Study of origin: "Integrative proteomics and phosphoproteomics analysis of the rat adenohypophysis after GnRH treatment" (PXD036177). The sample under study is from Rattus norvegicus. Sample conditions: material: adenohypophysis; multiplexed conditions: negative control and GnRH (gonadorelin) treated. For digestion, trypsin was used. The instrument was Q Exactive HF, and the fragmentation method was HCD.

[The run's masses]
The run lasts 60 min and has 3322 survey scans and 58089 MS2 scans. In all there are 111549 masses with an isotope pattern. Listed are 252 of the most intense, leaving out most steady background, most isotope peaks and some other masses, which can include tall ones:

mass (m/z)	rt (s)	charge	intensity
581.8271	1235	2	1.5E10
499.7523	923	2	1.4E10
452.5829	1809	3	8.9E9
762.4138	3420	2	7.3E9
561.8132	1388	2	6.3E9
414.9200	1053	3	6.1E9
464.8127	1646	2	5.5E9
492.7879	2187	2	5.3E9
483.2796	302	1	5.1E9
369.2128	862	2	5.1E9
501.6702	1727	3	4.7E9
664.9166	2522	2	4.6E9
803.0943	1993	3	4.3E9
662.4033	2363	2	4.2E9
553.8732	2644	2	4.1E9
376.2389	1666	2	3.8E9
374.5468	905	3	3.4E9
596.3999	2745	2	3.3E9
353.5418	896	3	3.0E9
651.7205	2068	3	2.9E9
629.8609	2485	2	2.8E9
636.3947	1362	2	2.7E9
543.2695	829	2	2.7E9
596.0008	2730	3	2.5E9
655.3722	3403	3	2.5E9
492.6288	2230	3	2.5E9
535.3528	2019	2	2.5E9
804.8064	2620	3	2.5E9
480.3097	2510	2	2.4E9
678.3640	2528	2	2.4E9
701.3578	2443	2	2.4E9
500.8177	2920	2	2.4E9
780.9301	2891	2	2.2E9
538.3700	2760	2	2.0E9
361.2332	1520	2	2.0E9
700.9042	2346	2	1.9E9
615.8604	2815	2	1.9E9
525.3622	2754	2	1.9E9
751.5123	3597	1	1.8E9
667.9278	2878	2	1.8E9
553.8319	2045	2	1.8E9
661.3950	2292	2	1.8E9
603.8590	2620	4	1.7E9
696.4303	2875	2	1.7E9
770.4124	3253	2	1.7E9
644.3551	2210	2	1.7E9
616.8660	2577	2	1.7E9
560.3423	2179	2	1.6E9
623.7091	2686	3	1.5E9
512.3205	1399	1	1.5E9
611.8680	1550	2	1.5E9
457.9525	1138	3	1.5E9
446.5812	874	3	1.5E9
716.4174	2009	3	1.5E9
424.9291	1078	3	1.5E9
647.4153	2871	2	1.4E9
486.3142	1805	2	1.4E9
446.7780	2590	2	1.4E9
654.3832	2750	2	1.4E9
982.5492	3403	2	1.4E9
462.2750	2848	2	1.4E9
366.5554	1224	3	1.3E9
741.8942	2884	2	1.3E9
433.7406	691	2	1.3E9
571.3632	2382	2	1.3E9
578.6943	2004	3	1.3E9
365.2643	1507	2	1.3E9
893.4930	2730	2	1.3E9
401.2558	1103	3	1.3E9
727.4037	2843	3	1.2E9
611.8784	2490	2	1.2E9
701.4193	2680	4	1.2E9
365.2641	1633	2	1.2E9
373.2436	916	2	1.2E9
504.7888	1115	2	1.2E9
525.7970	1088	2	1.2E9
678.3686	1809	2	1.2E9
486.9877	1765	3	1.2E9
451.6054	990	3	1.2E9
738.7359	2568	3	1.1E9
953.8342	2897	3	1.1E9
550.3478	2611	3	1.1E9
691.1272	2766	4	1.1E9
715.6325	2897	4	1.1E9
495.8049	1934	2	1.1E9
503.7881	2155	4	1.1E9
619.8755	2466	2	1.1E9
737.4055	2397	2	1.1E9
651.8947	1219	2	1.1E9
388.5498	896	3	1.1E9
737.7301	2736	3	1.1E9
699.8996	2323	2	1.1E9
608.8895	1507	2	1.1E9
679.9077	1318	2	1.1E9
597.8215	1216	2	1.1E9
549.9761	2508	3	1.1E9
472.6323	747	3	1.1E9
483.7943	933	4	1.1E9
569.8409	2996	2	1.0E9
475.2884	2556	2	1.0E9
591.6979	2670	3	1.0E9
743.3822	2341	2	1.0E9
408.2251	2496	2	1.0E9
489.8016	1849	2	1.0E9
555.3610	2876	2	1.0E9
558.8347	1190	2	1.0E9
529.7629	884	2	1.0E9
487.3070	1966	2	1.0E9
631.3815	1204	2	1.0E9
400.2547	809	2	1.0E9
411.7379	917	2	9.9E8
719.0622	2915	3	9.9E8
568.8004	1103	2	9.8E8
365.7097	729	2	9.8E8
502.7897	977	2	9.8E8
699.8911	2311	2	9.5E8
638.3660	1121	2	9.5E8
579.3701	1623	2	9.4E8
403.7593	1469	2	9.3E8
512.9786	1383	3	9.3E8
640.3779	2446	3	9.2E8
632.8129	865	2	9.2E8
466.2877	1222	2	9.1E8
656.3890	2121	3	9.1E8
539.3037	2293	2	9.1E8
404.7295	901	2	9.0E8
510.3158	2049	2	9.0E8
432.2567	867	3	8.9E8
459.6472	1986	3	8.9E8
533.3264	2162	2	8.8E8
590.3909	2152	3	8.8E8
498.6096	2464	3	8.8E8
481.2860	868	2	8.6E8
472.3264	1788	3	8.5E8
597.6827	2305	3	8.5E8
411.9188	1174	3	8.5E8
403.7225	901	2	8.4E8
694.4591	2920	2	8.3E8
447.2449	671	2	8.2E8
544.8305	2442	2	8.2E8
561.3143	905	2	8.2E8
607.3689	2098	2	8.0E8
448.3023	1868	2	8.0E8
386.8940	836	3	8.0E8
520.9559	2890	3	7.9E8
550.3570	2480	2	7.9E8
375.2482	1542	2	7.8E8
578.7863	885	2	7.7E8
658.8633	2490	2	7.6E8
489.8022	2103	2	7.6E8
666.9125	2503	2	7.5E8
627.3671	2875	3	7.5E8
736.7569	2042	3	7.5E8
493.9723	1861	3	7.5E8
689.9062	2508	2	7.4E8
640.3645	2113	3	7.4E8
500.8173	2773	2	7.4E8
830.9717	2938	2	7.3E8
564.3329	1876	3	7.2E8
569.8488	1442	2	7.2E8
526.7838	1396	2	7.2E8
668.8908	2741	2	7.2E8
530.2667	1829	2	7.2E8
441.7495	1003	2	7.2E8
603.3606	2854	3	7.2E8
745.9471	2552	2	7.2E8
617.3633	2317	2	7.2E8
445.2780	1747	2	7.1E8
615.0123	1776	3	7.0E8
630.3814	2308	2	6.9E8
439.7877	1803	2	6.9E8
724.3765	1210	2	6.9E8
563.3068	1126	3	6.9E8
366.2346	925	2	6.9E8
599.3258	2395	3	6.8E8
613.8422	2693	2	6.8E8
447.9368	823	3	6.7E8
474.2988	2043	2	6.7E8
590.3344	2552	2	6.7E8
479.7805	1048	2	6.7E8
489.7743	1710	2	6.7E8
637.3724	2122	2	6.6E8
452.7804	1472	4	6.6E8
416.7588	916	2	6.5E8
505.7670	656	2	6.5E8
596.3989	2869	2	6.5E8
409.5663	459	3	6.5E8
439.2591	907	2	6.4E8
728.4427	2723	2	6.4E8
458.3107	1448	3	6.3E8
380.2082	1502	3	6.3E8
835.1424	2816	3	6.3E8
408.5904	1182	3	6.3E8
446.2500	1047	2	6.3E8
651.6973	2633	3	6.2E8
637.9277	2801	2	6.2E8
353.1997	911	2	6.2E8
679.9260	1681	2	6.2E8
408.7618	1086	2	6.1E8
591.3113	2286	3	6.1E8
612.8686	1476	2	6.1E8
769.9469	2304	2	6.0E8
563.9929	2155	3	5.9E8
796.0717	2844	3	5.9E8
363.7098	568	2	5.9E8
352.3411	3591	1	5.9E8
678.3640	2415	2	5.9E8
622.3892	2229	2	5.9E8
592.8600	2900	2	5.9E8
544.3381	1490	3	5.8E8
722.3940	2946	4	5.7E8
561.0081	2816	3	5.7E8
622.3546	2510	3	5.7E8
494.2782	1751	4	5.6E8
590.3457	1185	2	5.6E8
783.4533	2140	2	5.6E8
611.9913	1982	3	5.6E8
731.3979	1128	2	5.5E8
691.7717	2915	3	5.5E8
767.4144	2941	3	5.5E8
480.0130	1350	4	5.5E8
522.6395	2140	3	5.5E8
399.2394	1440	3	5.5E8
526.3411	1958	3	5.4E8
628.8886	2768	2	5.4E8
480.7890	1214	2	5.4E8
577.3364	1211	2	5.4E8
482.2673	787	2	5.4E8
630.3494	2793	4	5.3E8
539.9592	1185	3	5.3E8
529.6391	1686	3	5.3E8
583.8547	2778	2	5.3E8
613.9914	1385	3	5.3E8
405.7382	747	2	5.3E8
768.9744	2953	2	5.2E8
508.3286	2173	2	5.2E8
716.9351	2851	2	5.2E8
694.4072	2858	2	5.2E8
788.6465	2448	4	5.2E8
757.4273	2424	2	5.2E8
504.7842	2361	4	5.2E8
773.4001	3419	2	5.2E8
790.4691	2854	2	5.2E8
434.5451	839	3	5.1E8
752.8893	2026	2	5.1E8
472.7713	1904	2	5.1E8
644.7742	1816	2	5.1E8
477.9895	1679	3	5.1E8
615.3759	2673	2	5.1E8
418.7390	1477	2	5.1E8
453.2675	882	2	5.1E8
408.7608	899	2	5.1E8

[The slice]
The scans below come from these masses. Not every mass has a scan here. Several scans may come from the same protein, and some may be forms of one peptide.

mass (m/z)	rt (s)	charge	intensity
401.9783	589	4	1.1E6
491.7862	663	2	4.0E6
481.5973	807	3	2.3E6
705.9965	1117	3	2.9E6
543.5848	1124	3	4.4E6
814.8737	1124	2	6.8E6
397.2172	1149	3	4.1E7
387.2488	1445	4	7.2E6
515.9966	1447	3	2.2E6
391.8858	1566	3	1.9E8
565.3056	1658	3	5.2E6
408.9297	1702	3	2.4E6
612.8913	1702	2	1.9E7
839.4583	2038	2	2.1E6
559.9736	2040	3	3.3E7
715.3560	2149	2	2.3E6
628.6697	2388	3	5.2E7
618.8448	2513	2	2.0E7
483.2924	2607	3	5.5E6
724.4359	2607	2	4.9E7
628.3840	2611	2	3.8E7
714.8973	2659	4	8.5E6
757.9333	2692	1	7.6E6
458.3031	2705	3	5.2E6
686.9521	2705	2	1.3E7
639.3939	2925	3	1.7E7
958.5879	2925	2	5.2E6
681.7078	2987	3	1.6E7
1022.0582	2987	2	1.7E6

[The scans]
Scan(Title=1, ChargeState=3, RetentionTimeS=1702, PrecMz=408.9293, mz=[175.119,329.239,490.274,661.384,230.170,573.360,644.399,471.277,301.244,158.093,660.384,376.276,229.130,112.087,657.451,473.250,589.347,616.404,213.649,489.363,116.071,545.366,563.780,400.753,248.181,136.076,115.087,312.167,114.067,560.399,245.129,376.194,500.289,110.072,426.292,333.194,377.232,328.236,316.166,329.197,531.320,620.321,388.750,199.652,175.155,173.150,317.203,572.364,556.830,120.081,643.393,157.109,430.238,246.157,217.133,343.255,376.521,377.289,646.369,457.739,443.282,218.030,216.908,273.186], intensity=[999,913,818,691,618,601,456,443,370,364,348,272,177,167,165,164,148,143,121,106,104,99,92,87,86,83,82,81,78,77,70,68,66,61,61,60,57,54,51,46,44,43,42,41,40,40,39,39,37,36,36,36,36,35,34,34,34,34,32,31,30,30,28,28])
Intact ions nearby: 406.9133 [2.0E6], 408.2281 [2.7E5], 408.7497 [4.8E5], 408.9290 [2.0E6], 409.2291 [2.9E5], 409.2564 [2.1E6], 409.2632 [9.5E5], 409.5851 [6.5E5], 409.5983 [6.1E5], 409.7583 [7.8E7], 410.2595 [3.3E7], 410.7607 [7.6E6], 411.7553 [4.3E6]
Proposed peptide: [TMT6plex]-SPGPPALK[TMT6plex]
ID confidence: fairly high, 90%
Labelled peaks: y1 (376.276) | y2 (489.363) | y3 (560.399) | y4 (657.451) | b1 (317.203) | b3 (471.277) | a3 (443.282) | whole tag (230.170)

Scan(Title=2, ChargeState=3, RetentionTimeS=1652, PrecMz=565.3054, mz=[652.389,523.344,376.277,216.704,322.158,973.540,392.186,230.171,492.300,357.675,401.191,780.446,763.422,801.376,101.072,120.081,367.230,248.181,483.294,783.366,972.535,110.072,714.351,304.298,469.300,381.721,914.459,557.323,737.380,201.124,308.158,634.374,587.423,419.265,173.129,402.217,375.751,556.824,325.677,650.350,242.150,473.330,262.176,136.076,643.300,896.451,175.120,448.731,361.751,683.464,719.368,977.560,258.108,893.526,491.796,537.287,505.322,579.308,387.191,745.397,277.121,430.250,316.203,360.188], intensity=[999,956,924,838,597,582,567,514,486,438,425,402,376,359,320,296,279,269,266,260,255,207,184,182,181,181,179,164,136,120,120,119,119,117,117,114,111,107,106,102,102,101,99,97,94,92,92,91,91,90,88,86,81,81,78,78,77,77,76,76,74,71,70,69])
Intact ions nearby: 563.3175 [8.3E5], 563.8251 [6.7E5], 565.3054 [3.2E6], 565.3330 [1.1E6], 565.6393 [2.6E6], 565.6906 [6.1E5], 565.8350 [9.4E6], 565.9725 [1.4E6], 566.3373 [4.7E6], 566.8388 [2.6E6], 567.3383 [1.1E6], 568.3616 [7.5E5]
Proposed peptide: [TMT6plex]-HM[Oxidation]EASLQEFK[TMT6plex]
ID confidence: high, 99%
Labelled peaks: y1 (376.277) | y2 (523.344) | y2++ (262.176) | y3 (652.389) | y4 (780.446) | y5 (893.526) | b1 (367.230) | b3 (643.300) | b3++ (322.158) | b4 (714.351) | b4++ (357.675) | b5 (801.376) | b5++ (401.191) | b6 (914.459) | y3-H2O (634.374) | y4-NH3 (763.422) | y4-H2O++ (381.721) | b3-CH4SO (579.308) | b4-CH4SO (650.350) | b5-CH4SO (737.380) | b5-H2O (783.366) | b5-H2O++ (392.186) | b6-H2O (896.451) | b6-H2O++ (448.731) | internal-SL-CO (173.129) | internal-SL (201.124) | internal-LQ (242.150) | internal-QE (258.108) | internal-EF (277.121) | immonium Q (101.072) | immonium H (110.072) | immonium F (120.081) | whole tag (230.171)

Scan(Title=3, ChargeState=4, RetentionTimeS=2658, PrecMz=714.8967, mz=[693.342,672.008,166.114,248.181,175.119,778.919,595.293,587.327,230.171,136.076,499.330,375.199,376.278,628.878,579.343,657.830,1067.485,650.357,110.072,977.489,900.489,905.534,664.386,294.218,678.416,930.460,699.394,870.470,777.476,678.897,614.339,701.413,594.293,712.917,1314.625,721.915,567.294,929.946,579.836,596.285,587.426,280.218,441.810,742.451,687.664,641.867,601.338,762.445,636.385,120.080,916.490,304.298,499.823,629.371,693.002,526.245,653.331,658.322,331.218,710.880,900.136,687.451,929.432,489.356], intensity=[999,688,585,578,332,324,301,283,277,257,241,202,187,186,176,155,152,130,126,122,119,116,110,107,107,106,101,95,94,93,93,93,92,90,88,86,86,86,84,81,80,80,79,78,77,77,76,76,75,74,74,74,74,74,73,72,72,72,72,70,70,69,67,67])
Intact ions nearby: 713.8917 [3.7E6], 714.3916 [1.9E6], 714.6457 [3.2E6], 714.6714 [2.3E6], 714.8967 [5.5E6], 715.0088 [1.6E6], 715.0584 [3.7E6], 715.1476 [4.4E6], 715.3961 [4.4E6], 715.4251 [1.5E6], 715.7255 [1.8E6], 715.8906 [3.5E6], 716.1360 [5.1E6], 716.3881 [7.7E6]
Proposed peptide: no confident match

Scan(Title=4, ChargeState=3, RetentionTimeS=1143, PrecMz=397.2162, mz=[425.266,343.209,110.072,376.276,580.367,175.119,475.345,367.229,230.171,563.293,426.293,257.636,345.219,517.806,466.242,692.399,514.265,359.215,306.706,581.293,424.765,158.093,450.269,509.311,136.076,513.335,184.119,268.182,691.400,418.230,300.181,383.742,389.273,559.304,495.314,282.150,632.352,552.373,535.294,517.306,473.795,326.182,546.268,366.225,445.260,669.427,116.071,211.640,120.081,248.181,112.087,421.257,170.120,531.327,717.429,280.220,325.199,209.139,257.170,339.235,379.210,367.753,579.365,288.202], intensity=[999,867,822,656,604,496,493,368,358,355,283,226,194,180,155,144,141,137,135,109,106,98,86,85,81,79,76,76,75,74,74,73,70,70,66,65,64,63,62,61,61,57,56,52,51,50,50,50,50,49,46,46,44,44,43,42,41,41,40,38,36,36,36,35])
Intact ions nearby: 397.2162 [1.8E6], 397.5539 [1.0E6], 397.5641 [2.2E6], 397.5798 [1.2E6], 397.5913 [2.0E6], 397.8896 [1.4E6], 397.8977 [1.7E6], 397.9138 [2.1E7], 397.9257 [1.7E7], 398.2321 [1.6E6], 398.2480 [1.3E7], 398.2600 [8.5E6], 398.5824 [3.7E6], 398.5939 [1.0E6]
Proposed peptide: [TMT6plex]-HM[Oxidation]LPSGFR
ID confidence: high, 99%
Labelled peaks: y1 (175.119) | y3 (379.210) | y4 (466.242) | y5 (563.293) | y5++ (282.150) | b1 (367.229) | b1++ (184.119) | b2 (514.265) | b2++ (257.636) | y1-NH3 (158.093) | y5-NH3 (546.268) | b2-CH4SO (450.269) | a1 (339.235) | immonium H (110.072) | immonium R-NH3 (112.087) | immonium F (120.081) | whole tag (230.171)

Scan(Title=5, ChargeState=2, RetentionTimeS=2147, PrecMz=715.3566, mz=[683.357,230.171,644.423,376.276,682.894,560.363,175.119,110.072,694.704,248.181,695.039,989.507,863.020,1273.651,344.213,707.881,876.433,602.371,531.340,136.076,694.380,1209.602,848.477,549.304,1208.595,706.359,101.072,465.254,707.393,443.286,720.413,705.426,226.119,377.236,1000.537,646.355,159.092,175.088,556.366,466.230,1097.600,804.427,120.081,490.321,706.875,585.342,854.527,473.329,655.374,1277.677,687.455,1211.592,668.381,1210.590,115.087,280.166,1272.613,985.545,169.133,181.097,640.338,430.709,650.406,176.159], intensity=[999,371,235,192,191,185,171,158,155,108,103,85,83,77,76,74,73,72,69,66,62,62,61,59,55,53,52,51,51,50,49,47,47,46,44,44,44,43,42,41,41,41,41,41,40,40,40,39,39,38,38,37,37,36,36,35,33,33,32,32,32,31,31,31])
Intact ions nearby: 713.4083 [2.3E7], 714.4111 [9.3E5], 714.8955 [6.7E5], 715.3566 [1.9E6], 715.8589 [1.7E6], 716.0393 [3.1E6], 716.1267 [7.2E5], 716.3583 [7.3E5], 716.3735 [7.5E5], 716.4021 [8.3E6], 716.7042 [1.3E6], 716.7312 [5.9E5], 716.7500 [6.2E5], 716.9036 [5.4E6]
Proposed peptide: [TMT6plex]-FLTEQM[Oxidation]MER
ID confidence: low, 50%
Could also be: [TMT6plex]-FLTEQMM[Oxidation]ER [low, 40%]
Labelled peaks (top candidate): y1 (175.119) | b1 (377.236) | b2 (490.321) | b4 (720.413) | b5 (848.477) | p-CH4SO++ (683.357) | p-H2O++ (706.359) | immonium Q (101.072) | immonium F (120.081) | whole tag (230.171)

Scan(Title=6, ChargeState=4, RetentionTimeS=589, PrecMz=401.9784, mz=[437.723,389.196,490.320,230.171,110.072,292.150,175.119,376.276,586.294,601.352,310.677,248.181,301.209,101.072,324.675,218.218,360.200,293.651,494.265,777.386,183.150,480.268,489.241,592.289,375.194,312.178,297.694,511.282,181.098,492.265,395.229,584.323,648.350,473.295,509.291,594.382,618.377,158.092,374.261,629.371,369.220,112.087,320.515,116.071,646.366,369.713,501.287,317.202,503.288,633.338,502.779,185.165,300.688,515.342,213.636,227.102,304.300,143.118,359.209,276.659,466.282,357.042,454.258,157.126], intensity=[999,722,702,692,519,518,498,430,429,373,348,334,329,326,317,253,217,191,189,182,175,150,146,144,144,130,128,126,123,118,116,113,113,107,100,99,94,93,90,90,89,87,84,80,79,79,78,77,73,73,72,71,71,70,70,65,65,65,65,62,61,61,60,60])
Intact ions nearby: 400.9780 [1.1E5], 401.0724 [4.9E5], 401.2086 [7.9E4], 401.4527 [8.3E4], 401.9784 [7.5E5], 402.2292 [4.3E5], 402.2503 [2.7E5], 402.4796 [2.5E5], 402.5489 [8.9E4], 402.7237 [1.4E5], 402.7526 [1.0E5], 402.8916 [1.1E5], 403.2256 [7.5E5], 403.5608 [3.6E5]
Proposed peptide: [TMT6plex]-SHGHEPLQNK[TMT6plex]
ID confidence: high, 99%
Labelled peaks: y1 (376.276) | y2 (490.320) | y3 (618.377) | b1 (317.202) | b2 (454.258) | b3 (511.282) | b4 (648.350) | b4++ (324.675) | b5 (777.386) | b5++ (389.196) | b6++ (437.723) | b6+++ (292.150) | b7++ (494.265) | y2-NH3 (473.295) | y3-NH3 (601.352) | internal-EP (227.102) | immonium Q (101.072) | immonium H (110.072) | whole tag (230.171)

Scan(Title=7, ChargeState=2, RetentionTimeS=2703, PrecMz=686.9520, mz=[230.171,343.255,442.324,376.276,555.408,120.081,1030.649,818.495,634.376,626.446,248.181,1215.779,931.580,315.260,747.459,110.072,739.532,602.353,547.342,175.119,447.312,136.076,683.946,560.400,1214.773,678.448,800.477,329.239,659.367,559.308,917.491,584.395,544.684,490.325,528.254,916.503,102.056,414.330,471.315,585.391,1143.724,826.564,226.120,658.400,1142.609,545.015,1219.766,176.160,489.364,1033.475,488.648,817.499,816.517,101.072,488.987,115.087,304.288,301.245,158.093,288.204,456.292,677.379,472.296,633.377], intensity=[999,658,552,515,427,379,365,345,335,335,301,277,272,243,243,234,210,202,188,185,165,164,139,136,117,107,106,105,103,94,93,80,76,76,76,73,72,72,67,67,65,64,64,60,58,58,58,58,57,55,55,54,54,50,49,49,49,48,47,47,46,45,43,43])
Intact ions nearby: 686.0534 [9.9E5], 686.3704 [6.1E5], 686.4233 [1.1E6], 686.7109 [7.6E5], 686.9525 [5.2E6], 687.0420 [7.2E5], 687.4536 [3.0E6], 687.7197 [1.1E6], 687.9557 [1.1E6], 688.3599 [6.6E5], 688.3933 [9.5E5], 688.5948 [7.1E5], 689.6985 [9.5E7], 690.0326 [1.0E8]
Proposed peptide: [TMT6plex]-IVIALSGNK[TMT6plex]
ID confidence: high, 99%
Labelled peaks: y1 (376.276) | y2 (490.325) | y3 (547.342) | y4 (634.376) | y5 (747.459) | y6 (818.495) | y7 (931.580) | y8 (1030.649) | b1 (343.255) | b2 (442.324) | b3 (555.408) | b4 (626.446) | b5 (739.532) | b6 (826.564) | a1 (315.260) | a2 (414.330) | whole tag (230.171)

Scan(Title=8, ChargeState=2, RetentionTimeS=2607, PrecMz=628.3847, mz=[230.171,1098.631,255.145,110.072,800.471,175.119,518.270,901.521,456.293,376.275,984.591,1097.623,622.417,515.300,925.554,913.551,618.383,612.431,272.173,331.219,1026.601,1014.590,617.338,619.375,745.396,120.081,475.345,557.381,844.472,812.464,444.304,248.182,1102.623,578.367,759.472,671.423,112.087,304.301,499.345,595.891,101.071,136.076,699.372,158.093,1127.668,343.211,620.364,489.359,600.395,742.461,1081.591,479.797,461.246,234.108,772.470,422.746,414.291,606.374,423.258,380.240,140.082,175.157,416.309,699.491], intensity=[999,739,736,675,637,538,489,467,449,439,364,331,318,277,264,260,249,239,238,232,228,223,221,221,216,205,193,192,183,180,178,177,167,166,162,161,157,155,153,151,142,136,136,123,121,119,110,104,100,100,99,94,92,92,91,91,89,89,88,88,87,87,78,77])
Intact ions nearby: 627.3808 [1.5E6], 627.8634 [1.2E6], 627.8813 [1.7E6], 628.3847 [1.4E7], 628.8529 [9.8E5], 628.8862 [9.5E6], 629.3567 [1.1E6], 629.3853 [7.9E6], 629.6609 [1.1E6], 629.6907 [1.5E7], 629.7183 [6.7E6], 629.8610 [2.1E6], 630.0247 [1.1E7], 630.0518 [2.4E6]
Proposed peptide: [TMT6plex]-TILNELAPR
ID confidence: high, 99%
Labelled peaks: y1 (175.119) | y2 (272.173) | y3 (343.211) | y4 (456.293) | y6 (699.372) | y7 (812.464) | y8 (925.554) | b1 (331.219) | b2 (444.304) | b3 (557.381) | b4 (671.423) | b5 (800.471) | b6 (913.551) | b7 (984.591) | y1-NH3 (158.093) | y2-NH3 (255.145) | a2 (416.309) | p-H2O++ (619.375) | immonium R-NH3 (112.087) | whole tag (230.171)

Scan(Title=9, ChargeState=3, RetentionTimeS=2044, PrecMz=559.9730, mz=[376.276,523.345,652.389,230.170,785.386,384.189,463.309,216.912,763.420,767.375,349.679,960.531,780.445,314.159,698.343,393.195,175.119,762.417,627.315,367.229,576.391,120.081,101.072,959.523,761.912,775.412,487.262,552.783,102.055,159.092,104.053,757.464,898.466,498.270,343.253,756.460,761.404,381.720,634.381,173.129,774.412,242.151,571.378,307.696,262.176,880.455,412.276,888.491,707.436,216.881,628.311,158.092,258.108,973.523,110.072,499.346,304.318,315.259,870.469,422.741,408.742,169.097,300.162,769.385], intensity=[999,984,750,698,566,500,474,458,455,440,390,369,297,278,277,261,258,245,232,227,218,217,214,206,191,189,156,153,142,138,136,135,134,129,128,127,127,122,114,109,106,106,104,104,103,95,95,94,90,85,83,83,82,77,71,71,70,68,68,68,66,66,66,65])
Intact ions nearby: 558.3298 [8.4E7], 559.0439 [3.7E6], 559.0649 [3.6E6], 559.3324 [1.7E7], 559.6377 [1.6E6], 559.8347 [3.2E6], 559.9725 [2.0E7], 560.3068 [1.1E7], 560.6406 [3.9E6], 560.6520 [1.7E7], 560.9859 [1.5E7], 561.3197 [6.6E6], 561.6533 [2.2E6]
Against scan 2, this peptide measures about 16.00 Da lighter. The peaks in common include scan 2's b1, y1, y2, y2++, y3 and y4. Moved by the same mass, divided by the ion's charge: scan 2's b3 to 627.315, b3++ to 314.159, b4 to 698.343, b4++ to 349.679, b5 to 785.386.
Proposed peptide: [TMT6plex]-HMEASLQEFK[TMT6plex]
ID confidence: high, 99%
Labelled peaks: y1 (376.276) | y2 (523.345) | y2++ (262.176) | y3 (652.389) | y4 (780.445) | b1 (367.229) | b2 (498.270) | b3 (627.315) | b3++ (314.159) | b4 (698.343) | b4++ (349.679) | b5 (785.386) | b5++ (393.195) | b6 (898.466) | y3-H2O (634.381) | y4-NH3 (763.420) | y4-H2O++ (381.720) | b5-H2O (767.375) | b5-H2O++ (384.189) | b6-H2O (880.455) | a6 (870.469) | internal-LQ (242.151) | internal-QE (258.108) | immonium Q (101.072) | immonium E (102.055) | immonium M (104.053) | immonium H (110.072) | immonium F (120.081) | whole tag (230.170)

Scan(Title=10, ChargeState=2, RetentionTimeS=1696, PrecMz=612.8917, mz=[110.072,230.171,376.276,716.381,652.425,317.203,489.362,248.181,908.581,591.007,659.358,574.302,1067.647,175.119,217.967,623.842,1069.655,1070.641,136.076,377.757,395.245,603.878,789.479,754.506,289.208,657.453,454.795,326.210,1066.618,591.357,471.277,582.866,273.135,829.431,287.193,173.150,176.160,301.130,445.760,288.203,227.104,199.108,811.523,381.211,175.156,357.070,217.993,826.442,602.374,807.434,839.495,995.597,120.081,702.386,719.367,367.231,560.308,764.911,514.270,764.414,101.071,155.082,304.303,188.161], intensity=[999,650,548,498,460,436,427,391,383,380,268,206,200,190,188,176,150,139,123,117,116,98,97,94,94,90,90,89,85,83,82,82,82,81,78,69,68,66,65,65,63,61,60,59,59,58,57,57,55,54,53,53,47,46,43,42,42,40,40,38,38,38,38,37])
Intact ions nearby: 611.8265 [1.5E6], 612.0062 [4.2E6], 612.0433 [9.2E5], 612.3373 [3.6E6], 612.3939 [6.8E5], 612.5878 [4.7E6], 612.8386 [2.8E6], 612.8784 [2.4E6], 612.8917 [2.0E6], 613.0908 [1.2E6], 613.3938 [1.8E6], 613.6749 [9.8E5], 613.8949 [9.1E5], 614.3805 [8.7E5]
Same neutral mass as scan 1, in a different charge state and at about the same time. Recurring here: that scan's b1, b3, y1, y2 and y4.
Proposed peptide: [TMT6plex]-SPGPPALK[TMT6plex]
ID confidence: high, 99%
Labelled peaks: y1 (376.276) | y2 (489.362) | y4 (657.453) | y5 (754.506) | y5++ (377.757) | y6 (811.523) | y7 (908.581) | y7++ (454.795) | b1 (317.203) | b3 (471.277) | a1 (289.208) | whole tag (230.171)

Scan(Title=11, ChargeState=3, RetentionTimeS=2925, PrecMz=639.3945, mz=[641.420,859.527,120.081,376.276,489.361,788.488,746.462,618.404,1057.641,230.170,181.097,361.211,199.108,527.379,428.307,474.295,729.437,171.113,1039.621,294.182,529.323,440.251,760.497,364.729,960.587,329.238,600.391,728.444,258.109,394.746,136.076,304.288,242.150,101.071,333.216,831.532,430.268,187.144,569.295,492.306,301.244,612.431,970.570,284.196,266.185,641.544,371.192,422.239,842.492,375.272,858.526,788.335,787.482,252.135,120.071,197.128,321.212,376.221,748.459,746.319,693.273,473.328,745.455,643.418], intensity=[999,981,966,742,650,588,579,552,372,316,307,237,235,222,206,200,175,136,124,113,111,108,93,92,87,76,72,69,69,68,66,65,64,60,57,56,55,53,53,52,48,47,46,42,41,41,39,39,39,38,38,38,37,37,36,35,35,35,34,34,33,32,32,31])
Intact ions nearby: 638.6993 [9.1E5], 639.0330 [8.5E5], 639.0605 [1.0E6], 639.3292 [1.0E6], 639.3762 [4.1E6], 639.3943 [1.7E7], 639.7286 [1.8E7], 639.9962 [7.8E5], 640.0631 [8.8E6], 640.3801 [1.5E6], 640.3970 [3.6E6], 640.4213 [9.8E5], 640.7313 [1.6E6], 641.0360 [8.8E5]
Proposed peptide: [TMT6plex]-VVVNFAPTIQEIK[TMT6plex]
ID confidence: high, 99%
Labelled peaks: y1 (376.276) | y2 (489.361) | y3 (618.404) | y4 (746.462) | y6 (960.587) | y7++ (529.323) | b1 (329.238) | b2 (428.307) | b3 (527.379) | b4 (641.420) | b5 (788.488) | b6 (859.527) | b8 (1057.641) | y3-H2O (600.391) | y4-H2O (728.444) | y4-NH3 (729.437) | y4-H2O++ (364.729) | b6-NH3 (842.492) | b8-H2O (1039.621) | a1 (301.244) | a5 (760.497) | a6 (831.532) | internal-PT-CO (171.113) | internal-PT-H2O (181.097) | internal-PT (199.108) | internal-IQ (242.150) | internal-QE (258.109) | internal-IQE (371.192) | internal-PTIQ (440.251) | internal-PTIQE (569.295) | immonium Q (101.071) | immonium F (120.081) | whole tag (230.170)

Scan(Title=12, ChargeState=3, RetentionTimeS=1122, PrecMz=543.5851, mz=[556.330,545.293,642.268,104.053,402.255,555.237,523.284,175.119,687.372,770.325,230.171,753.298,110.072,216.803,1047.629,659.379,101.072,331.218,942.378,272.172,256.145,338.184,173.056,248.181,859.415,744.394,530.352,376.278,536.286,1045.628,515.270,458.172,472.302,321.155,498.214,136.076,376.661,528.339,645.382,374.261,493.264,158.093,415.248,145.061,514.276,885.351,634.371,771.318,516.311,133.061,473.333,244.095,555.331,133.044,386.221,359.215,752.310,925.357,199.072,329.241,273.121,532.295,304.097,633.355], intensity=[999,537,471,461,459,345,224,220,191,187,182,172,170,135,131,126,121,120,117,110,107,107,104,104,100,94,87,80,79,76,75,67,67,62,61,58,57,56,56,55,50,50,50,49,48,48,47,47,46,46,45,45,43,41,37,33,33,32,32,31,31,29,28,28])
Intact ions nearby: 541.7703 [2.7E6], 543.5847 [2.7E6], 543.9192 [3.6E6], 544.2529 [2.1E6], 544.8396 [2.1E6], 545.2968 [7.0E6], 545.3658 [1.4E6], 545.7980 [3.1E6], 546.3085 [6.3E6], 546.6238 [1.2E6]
Proposed peptide: [TMT6plex]-TAPGMGDQSGC[Carbamidomethyl]YR
ID confidence: high, 99%
Labelled peaks: y1 (175.119) | y2 (338.184) | y3 (498.214) | y4 (555.237) | y5 (642.268) | y6 (770.325) | y7 (885.351) | y8 (942.378) | b1 (331.218) | b2 (402.255) | b4 (556.330) | b5 (687.372) | b6 (744.394) | b7 (859.415) | y1-NH3 (158.093) | y2-NH3 (321.155) | y6-H2O (752.310) | y6-NH3 (753.298) | y6-H2O++ (376.661) | y8-NH3 (925.357) | a2 (374.261) | a4 (528.339) | a5 (659.379) | internal-SG (145.061) | internal-GD (173.056) | internal-DQ (244.095) | internal-QSG (273.121) | internal-MGD (304.097) | internal-PGMGD (458.172) | immonium Q (101.072) | immonium M (104.053) | immonium C(cam) (133.044) | immonium Y (136.076) | whole tag (230.171)

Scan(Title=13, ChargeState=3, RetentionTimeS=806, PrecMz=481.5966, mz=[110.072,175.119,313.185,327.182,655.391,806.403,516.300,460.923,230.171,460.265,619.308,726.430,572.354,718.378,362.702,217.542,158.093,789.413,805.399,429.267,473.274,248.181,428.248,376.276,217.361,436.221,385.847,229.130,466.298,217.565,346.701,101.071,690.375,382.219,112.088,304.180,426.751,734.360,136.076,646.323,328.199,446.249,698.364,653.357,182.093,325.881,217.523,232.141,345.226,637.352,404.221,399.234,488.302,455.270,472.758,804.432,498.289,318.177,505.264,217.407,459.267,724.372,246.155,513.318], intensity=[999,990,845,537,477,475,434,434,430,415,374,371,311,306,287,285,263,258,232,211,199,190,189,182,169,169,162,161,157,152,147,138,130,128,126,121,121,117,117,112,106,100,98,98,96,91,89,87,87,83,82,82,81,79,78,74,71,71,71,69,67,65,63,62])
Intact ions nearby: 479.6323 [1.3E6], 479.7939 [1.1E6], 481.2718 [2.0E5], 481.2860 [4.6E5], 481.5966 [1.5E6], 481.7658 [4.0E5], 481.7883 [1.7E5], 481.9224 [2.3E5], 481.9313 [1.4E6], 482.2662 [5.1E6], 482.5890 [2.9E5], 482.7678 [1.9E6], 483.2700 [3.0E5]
Proposed peptide: [TMT6plex]-AQSHAM[Oxidation]VQLGR
ID confidence: high, 99%
Labelled peaks: y1 (175.119) | y2 (232.141) | y3 (345.226) | y5 (572.354) | b2 (429.267) | b3 (516.300) | b4 (653.357) | b4++ (327.182) | b5++ (362.702) | b6++ (436.221) | y1-NH3 (158.093) | y3-NH3 (328.199) | y6-CH4SO (655.391) | y7-CH4SO (726.430) | b3-H2O (498.289) | b4-H2O++ (318.177) | a3 (488.302) | p-CH4SO+++ (460.265) | immonium Q (101.071) | immonium H (110.072) | immonium R-NH3 (112.088) | whole tag (230.171)

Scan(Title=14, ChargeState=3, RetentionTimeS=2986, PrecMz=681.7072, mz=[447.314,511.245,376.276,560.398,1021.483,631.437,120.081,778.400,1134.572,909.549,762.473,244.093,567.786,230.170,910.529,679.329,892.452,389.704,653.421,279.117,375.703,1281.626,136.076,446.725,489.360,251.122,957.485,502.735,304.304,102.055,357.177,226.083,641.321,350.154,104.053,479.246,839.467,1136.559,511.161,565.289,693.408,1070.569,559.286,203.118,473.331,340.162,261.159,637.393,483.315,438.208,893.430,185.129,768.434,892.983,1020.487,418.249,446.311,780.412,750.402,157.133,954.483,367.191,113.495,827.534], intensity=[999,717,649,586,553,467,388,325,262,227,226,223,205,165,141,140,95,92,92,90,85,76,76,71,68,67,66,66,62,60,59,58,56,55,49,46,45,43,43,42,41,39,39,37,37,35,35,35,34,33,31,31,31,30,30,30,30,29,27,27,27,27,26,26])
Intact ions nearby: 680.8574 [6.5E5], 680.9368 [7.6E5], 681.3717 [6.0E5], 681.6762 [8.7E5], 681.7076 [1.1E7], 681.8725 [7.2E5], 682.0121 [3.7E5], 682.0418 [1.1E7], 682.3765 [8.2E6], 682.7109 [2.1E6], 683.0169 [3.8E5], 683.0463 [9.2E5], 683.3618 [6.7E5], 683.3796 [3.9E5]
Proposed peptide: [TMT6plex]-TSM[Oxidation]NVNEIFMAIAK[TMT6plex]
ID confidence: high, 99%
Labelled peaks: y1 (376.276) | y2 (447.314) | y3 (560.398) | y4 (631.437) | y5 (762.473) | y6 (909.549) | b2 (418.249) | b3 (565.289) | b4 (679.329) | b5 (778.400) | b6 (892.452) | b7 (1021.483) | b8 (1134.572) | b9 (1281.626) | b7-CH4SO (957.485) | b8-CH4SO (1070.569) | a5 (750.402) | internal-AI-CO (157.133) | internal-AI (185.129) | internal-NE-H2O (226.083) | internal-NE (244.093) | internal-FM-CO (251.122) | internal-IF (261.159) | internal-FM (279.117) | internal-FMA (350.154) | internal-NEI (357.177) | immonium E (102.055) | immonium M (104.053) | immonium F (120.081) | whole tag (230.170)

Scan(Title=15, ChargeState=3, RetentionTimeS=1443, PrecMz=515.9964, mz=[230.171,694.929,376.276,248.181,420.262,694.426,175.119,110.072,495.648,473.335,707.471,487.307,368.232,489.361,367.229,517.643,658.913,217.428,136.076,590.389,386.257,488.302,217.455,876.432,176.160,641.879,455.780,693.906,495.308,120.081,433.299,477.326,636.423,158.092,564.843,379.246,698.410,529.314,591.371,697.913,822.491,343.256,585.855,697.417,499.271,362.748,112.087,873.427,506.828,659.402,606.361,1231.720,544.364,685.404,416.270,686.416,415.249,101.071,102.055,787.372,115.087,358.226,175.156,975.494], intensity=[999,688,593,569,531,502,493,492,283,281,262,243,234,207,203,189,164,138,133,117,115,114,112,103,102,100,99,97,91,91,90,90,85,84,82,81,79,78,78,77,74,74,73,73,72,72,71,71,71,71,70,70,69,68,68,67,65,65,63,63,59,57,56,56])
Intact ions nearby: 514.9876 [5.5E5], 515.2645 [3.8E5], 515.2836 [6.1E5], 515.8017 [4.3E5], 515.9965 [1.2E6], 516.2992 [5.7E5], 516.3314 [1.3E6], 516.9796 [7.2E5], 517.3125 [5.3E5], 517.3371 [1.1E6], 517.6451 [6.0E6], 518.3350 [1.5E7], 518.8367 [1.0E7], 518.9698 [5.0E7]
Proposed peptide: [TMT6plex]-HK[TMT6plex]DAFLK[TMT6plex]
ID confidence: high, 99%
Labelled peaks: y1 (376.276) | y2 (489.361) | y3 (636.423) | y4 (707.471) | y5 (822.491) | b1 (367.229) | b2++ (362.748) | b3++ (420.262) | b4++ (455.780) | b5++ (529.314) | b6++ (585.855) | immonium H (110.072) | immonium F (120.081) | whole tag (230.171)

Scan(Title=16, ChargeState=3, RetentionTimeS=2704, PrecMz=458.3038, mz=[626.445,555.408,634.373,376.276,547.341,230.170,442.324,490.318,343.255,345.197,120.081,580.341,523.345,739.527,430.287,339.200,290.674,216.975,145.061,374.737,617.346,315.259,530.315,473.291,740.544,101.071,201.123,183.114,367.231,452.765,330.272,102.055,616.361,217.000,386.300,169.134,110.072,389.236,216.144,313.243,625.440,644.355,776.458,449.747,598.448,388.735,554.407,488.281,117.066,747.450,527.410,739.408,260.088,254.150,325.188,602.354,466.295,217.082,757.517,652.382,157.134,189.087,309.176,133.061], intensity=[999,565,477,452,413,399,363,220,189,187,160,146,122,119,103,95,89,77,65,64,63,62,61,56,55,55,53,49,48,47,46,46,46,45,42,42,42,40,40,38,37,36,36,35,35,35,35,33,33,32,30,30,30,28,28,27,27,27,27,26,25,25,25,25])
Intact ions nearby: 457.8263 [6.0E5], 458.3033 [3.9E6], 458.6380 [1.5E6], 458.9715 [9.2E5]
The same neutral mass as scan 7, in a different charge state and at about the same time. Shared peaks include scan 7's b3, b4, b5, y1, y2, y3, y4 and y5.
Proposed peptide: [TMT6plex]-IVIALSGNK[TMT6plex]
ID confidence: high, 99%
Labelled peaks: y1 (376.276) | y2 (490.318) | y3 (547.341) | y4 (634.373) | y5 (747.450) | y7++ (466.295) | b1 (343.255) | b2 (442.324) | b3 (555.408) | b4 (626.445) | b5 (739.527) | y2-NH3 (473.291) | y3-NH3 (530.315) | y4-H2O (616.361) | y4-NH3 (617.346) | y4-NH3++ (309.176) | a1 (315.259) | a3 (527.410) | a4 (598.448) | internal-SG-CO (117.066) | internal-SG (145.061) | internal-LS-H2O (183.114) | internal-LS (201.123) | whole tag (230.170)

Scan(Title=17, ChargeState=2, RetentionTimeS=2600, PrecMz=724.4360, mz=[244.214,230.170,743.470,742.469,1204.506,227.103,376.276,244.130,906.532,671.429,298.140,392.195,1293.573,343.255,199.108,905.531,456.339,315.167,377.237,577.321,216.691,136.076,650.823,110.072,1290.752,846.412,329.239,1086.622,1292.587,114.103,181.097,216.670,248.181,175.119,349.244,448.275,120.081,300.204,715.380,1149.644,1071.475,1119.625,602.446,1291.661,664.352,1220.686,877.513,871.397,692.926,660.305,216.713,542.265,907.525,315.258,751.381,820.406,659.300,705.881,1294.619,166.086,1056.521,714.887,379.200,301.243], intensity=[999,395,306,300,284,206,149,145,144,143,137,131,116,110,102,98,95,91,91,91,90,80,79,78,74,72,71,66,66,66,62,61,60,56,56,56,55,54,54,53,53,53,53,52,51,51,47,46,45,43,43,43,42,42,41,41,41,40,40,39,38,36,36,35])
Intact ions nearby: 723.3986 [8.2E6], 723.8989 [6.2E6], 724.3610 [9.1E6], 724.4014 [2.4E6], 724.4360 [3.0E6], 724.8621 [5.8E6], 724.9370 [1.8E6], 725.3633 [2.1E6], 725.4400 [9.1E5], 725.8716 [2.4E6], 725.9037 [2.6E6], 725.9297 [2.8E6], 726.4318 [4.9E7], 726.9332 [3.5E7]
Proposed peptide: [TMT6plex]-VLEC[Carbamidomethyl]DIIK[TMT6plex]
ID confidence: fairly high, 90%
Labelled peaks: y1 (376.276) | y3 (602.446) | y5 (877.513) | y7 (1119.625) | b1 (329.239) | b5 (846.412) | a1 (301.243) | whole tag (230.170)

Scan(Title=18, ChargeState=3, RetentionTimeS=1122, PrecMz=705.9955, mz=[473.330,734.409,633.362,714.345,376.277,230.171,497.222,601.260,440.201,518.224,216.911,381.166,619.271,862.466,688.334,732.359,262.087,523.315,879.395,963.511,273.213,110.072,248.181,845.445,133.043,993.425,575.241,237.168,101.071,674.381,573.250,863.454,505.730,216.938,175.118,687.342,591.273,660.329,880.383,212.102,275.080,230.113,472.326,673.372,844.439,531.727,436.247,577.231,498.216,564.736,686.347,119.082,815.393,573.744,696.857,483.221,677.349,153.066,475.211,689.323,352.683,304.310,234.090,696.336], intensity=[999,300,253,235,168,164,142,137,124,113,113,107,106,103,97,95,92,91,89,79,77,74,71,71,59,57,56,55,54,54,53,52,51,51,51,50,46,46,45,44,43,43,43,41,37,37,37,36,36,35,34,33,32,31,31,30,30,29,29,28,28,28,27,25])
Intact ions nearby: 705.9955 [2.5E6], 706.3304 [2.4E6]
Proposed peptide: [TMT6plex]-C[Trioxidation]HTIM[Oxidation]NC[Carbamidomethyl]TQTC[Carbamidomethyl]PK[TMT6plex]
ID confidence: fairly high, 90%
Labelled peaks: y1 (376.277) | y2 (473.330) | y2++ (237.168) | y3 (633.362) | y4 (734.409) | y5 (862.466) | y6 (963.511) | b1 (381.166) | b2 (518.224) | b3 (619.271) | b4 (732.359) | b5 (879.395) | b5++ (440.201) | b6 (993.425) | b6++ (497.222) | b7++ (577.231) | y5-NH3 (845.445) | b3-H2O (601.260) | b4-H2O (714.345) | b5-CH4SO (815.393) | a3 (591.273) | internal-TQ-H2O (212.102) | internal-TQ (230.113) | internal-M[Oxidation]N-CO (234.090) | internal-M[Oxidation]N (262.087) | internal-NC[Carbamidomethyl] (275.080) | immonium Q (101.071) | immonium H (110.072) | immonium C(cam) (133.043) | whole tag (230.171)

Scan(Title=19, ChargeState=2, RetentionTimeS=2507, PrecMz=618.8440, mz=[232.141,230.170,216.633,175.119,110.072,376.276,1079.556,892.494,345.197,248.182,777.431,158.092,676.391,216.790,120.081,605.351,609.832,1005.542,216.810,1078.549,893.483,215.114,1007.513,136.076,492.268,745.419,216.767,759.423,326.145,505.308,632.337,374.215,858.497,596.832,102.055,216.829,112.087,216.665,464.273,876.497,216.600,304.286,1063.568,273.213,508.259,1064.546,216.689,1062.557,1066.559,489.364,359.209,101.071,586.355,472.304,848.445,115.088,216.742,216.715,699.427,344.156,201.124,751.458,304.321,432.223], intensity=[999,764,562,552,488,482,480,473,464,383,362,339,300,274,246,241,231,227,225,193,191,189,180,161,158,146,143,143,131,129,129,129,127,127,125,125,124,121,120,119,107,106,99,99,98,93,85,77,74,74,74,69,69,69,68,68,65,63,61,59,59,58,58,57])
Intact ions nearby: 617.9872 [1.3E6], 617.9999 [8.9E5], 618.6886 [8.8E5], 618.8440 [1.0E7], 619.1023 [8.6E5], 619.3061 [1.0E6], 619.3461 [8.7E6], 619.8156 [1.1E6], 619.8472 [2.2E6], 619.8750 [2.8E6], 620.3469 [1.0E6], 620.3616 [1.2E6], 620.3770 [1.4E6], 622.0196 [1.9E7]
Proposed peptide: [TMT6plex]-DFLATVEGR
ID confidence: high, 99%
Labelled peaks: y1 (175.119) | y2 (232.141) | y6 (632.337) | y7 (745.419) | y8 (892.494) | b1 (345.197) | b2 (492.268) | b3 (605.351) | b4 (676.391) | b5 (777.431) | b6 (876.497) | b7 (1005.542) | b8 (1062.557) | y1-NH3 (158.092) | y2-NH3 (215.114) | y3-NH3 (344.156) | b5-H2O (759.423) | b6-H2O (858.497) | a2 (464.273) | p-H2O++ (609.832) | internal-TV (201.124) | immonium E (102.055) | immonium R-NH3 (112.087) | immonium F (120.081) | whole tag (230.170) | b8 M+1 (1063.568)

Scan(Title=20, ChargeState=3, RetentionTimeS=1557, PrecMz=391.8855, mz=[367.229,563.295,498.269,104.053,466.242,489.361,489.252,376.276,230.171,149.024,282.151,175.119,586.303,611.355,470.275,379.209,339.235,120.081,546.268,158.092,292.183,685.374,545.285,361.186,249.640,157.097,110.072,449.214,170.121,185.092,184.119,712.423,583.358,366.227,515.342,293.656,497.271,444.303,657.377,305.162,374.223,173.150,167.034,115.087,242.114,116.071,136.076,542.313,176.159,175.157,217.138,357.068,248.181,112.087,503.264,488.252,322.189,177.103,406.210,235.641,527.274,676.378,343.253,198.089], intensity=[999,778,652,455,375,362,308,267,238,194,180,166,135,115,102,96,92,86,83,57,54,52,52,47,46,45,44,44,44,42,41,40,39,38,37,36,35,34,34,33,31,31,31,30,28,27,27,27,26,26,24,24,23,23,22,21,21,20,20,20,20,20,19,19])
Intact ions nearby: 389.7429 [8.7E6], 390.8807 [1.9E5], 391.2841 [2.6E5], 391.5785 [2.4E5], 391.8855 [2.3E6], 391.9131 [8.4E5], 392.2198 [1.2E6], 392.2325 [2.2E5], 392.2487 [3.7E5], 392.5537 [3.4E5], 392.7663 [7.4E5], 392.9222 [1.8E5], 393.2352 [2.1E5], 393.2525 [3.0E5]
Compared with scan 4, this peptide measures about 15.99 Da lighter. Shared peaks include scan 4's b1, b1++, y1, y3, y4, y5 and y5++. Shifted by that mass, divided by the ion's charge: scan 4's b2 to 498.269, b2++ to 249.640.
Proposed peptide: [TMT6plex]-HMLPSGFR
ID confidence: high, 99%
Labelled peaks: y1 (175.119) | y2 (322.189) | y3 (379.209) | y4 (466.242) | y5 (563.295) | y5++ (282.151) | y6 (676.378) | b1 (367.229) | b1++ (184.119) | b2 (498.269) | b2++ (249.640) | b3 (611.355) | y1-NH3 (158.092) | y2-NH3 (305.162) | y4-NH3 (449.214) | y5-H2O (545.285) | y5-NH3 (546.268) | a1 (339.235) | a2 (470.275) | a3 (583.358) | internal-PS-CO (157.097) | internal-PS (185.092) | internal-PSG (242.114) | immonium M (104.053) | immonium H (110.072) | immonium R-NH3 (112.087) | immonium F (120.081) | whole tag (230.171)

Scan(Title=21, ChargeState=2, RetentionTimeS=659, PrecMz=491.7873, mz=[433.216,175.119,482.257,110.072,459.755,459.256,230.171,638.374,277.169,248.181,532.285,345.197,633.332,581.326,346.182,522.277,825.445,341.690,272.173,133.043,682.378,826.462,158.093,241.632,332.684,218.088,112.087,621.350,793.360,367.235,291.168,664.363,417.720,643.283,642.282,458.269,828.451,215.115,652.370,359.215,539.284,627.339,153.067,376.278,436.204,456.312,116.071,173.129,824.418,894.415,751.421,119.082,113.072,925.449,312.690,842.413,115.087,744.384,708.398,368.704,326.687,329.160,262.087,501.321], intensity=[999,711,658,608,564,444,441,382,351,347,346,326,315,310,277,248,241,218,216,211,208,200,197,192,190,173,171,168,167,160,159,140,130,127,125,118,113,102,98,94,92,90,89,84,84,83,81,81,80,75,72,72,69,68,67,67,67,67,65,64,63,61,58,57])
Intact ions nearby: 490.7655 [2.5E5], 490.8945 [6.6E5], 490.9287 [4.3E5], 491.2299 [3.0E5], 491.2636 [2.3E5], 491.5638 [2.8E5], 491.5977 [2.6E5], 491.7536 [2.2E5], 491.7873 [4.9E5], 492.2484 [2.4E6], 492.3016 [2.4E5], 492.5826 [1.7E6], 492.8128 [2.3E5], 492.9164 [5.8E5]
Proposed peptide: [TMT6plex]-DHGLVGR
ID confidence: high, 99%
Labelled peaks: y1 (175.119) | y5 (501.321) | y6 (638.374) | b1 (345.197) | b2 (482.257) | b3 (539.284) | b4 (652.370) | b4++ (326.687) | b5 (751.421) | y1-NH3 (158.093) | y2-NH3 (215.115) | y6-NH3 (621.350) | immonium H (110.072) | immonium R-NH3 (112.087) | whole tag (230.171)

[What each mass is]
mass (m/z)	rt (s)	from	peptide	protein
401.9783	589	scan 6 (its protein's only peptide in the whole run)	[TMT6plex]-SHGHEPLQNK[TMT6plex]	Tasor (rests on one peptide)
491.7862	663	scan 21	[TMT6plex]-DHGLVGR	Irf2bp1
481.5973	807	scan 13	[TMT6plex]-AQSHAM[Oxidation]VQLGR	Gpkow
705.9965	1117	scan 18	[TMT6plex]-C[Trioxidation]HTIM[Oxidation]NC[Carbamidomethyl]TQTC[Carbamidomethyl]PK[TMT6plex]	Sdhb
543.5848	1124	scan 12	[TMT6plex]-TAPGMGDQSGC[Carbamidomethyl]YR	Rbm4b
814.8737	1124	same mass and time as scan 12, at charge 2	[TMT6plex]-TAPGMGDQSGC[Carbamidomethyl]YR	Rbm4b
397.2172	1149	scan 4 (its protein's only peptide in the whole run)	[TMT6plex]-HM[Oxidation]LPSGFR	Rpl32 (rests on one peptide)
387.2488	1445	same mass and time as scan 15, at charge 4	[TMT6plex]-HK[TMT6plex]DAFLK[TMT6plex]	Dlst
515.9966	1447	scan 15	[TMT6plex]-HK[TMT6plex]DAFLK[TMT6plex]	Dlst
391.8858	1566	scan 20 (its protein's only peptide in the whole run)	[TMT6plex]-HMLPSGFR	Rpl32 (rests on one peptide)
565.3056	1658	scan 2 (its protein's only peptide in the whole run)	[TMT6plex]-HM[Oxidation]EASLQEFK[TMT6plex]	Igfbp5 (rests on one peptide)
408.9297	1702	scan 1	[TMT6plex]-SPGPPALK[TMT6plex]	Irf2bp1
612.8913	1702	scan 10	[TMT6plex]-SPGPPALK[TMT6plex]	Irf2bp1
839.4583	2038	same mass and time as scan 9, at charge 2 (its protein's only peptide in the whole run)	[TMT6plex]-HMEASLQEFK[TMT6plex]	Igfbp5 (rests on one peptide)
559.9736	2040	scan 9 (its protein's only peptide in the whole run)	[TMT6plex]-HMEASLQEFK[TMT6plex]	Igfbp5 (rests on one peptide)
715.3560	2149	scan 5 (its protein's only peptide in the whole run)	[TMT6plex]-FLTEQM[Oxidation]MER (site uncertain)	Stag1 (rests on one peptide)
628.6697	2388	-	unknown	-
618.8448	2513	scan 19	[TMT6plex]-DFLATVEGR	Gpkow
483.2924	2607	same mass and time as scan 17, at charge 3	[TMT6plex]-VLEC[Carbamidomethyl]DIIK[TMT6plex]	Rbm4b
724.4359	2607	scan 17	[TMT6plex]-VLEC[Carbamidomethyl]DIIK[TMT6plex]	Rbm4b
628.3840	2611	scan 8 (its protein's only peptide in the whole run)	[TMT6plex]-TILNELAPR	Commd2 (rests on one peptide)
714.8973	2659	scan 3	unknown	-
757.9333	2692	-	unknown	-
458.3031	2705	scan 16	[TMT6plex]-IVIALSGNK[TMT6plex]	Rab5a
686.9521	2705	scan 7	[TMT6plex]-IVIALSGNK[TMT6plex]	Rab5a
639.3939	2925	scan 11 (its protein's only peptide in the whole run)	[TMT6plex]-VVVNFAPTIQEIK[TMT6plex]	Negr1 (rests on one peptide)
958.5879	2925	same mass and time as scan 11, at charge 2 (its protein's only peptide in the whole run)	[TMT6plex]-VVVNFAPTIQEIK[TMT6plex]	Negr1 (rests on one peptide)
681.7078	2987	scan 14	[TMT6plex]-TSM[Oxidation]NVNEIFMAIAK[TMT6plex]	Rab5a
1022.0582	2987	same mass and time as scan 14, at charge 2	[TMT6plex]-TSM[Oxidation]NVNEIFMAIAK[TMT6plex]	Rab5a

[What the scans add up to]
- Scans 1, 10 and 21: 2 peptides of Interferon regulatory factor 2 binding protein 1 (Irf2bp1, D4AAZ8). These scans cover residues 66-73 and 249-255 of its 584 residues.
- Scans 7, 14 and 16: 2 peptides of small monomeric GTPase (Rab5a, A0A8I5ZS76). These scans cover residues 126-134 and 166-179 of its 215 residues.
- Scans 12 and 17: 2 peptides of RNA-binding protein 4B (Rbm4b, Q64LC9). These scans cover residues 28-35 and 152-164 of its 357 residues.
- Scans 13 and 19: 2 peptides of G-patch domain and KOW motifs-containing protein (Gpkow, G3V8Z3). These scans cover residues 45-53 and 453-463 of its 487 residues.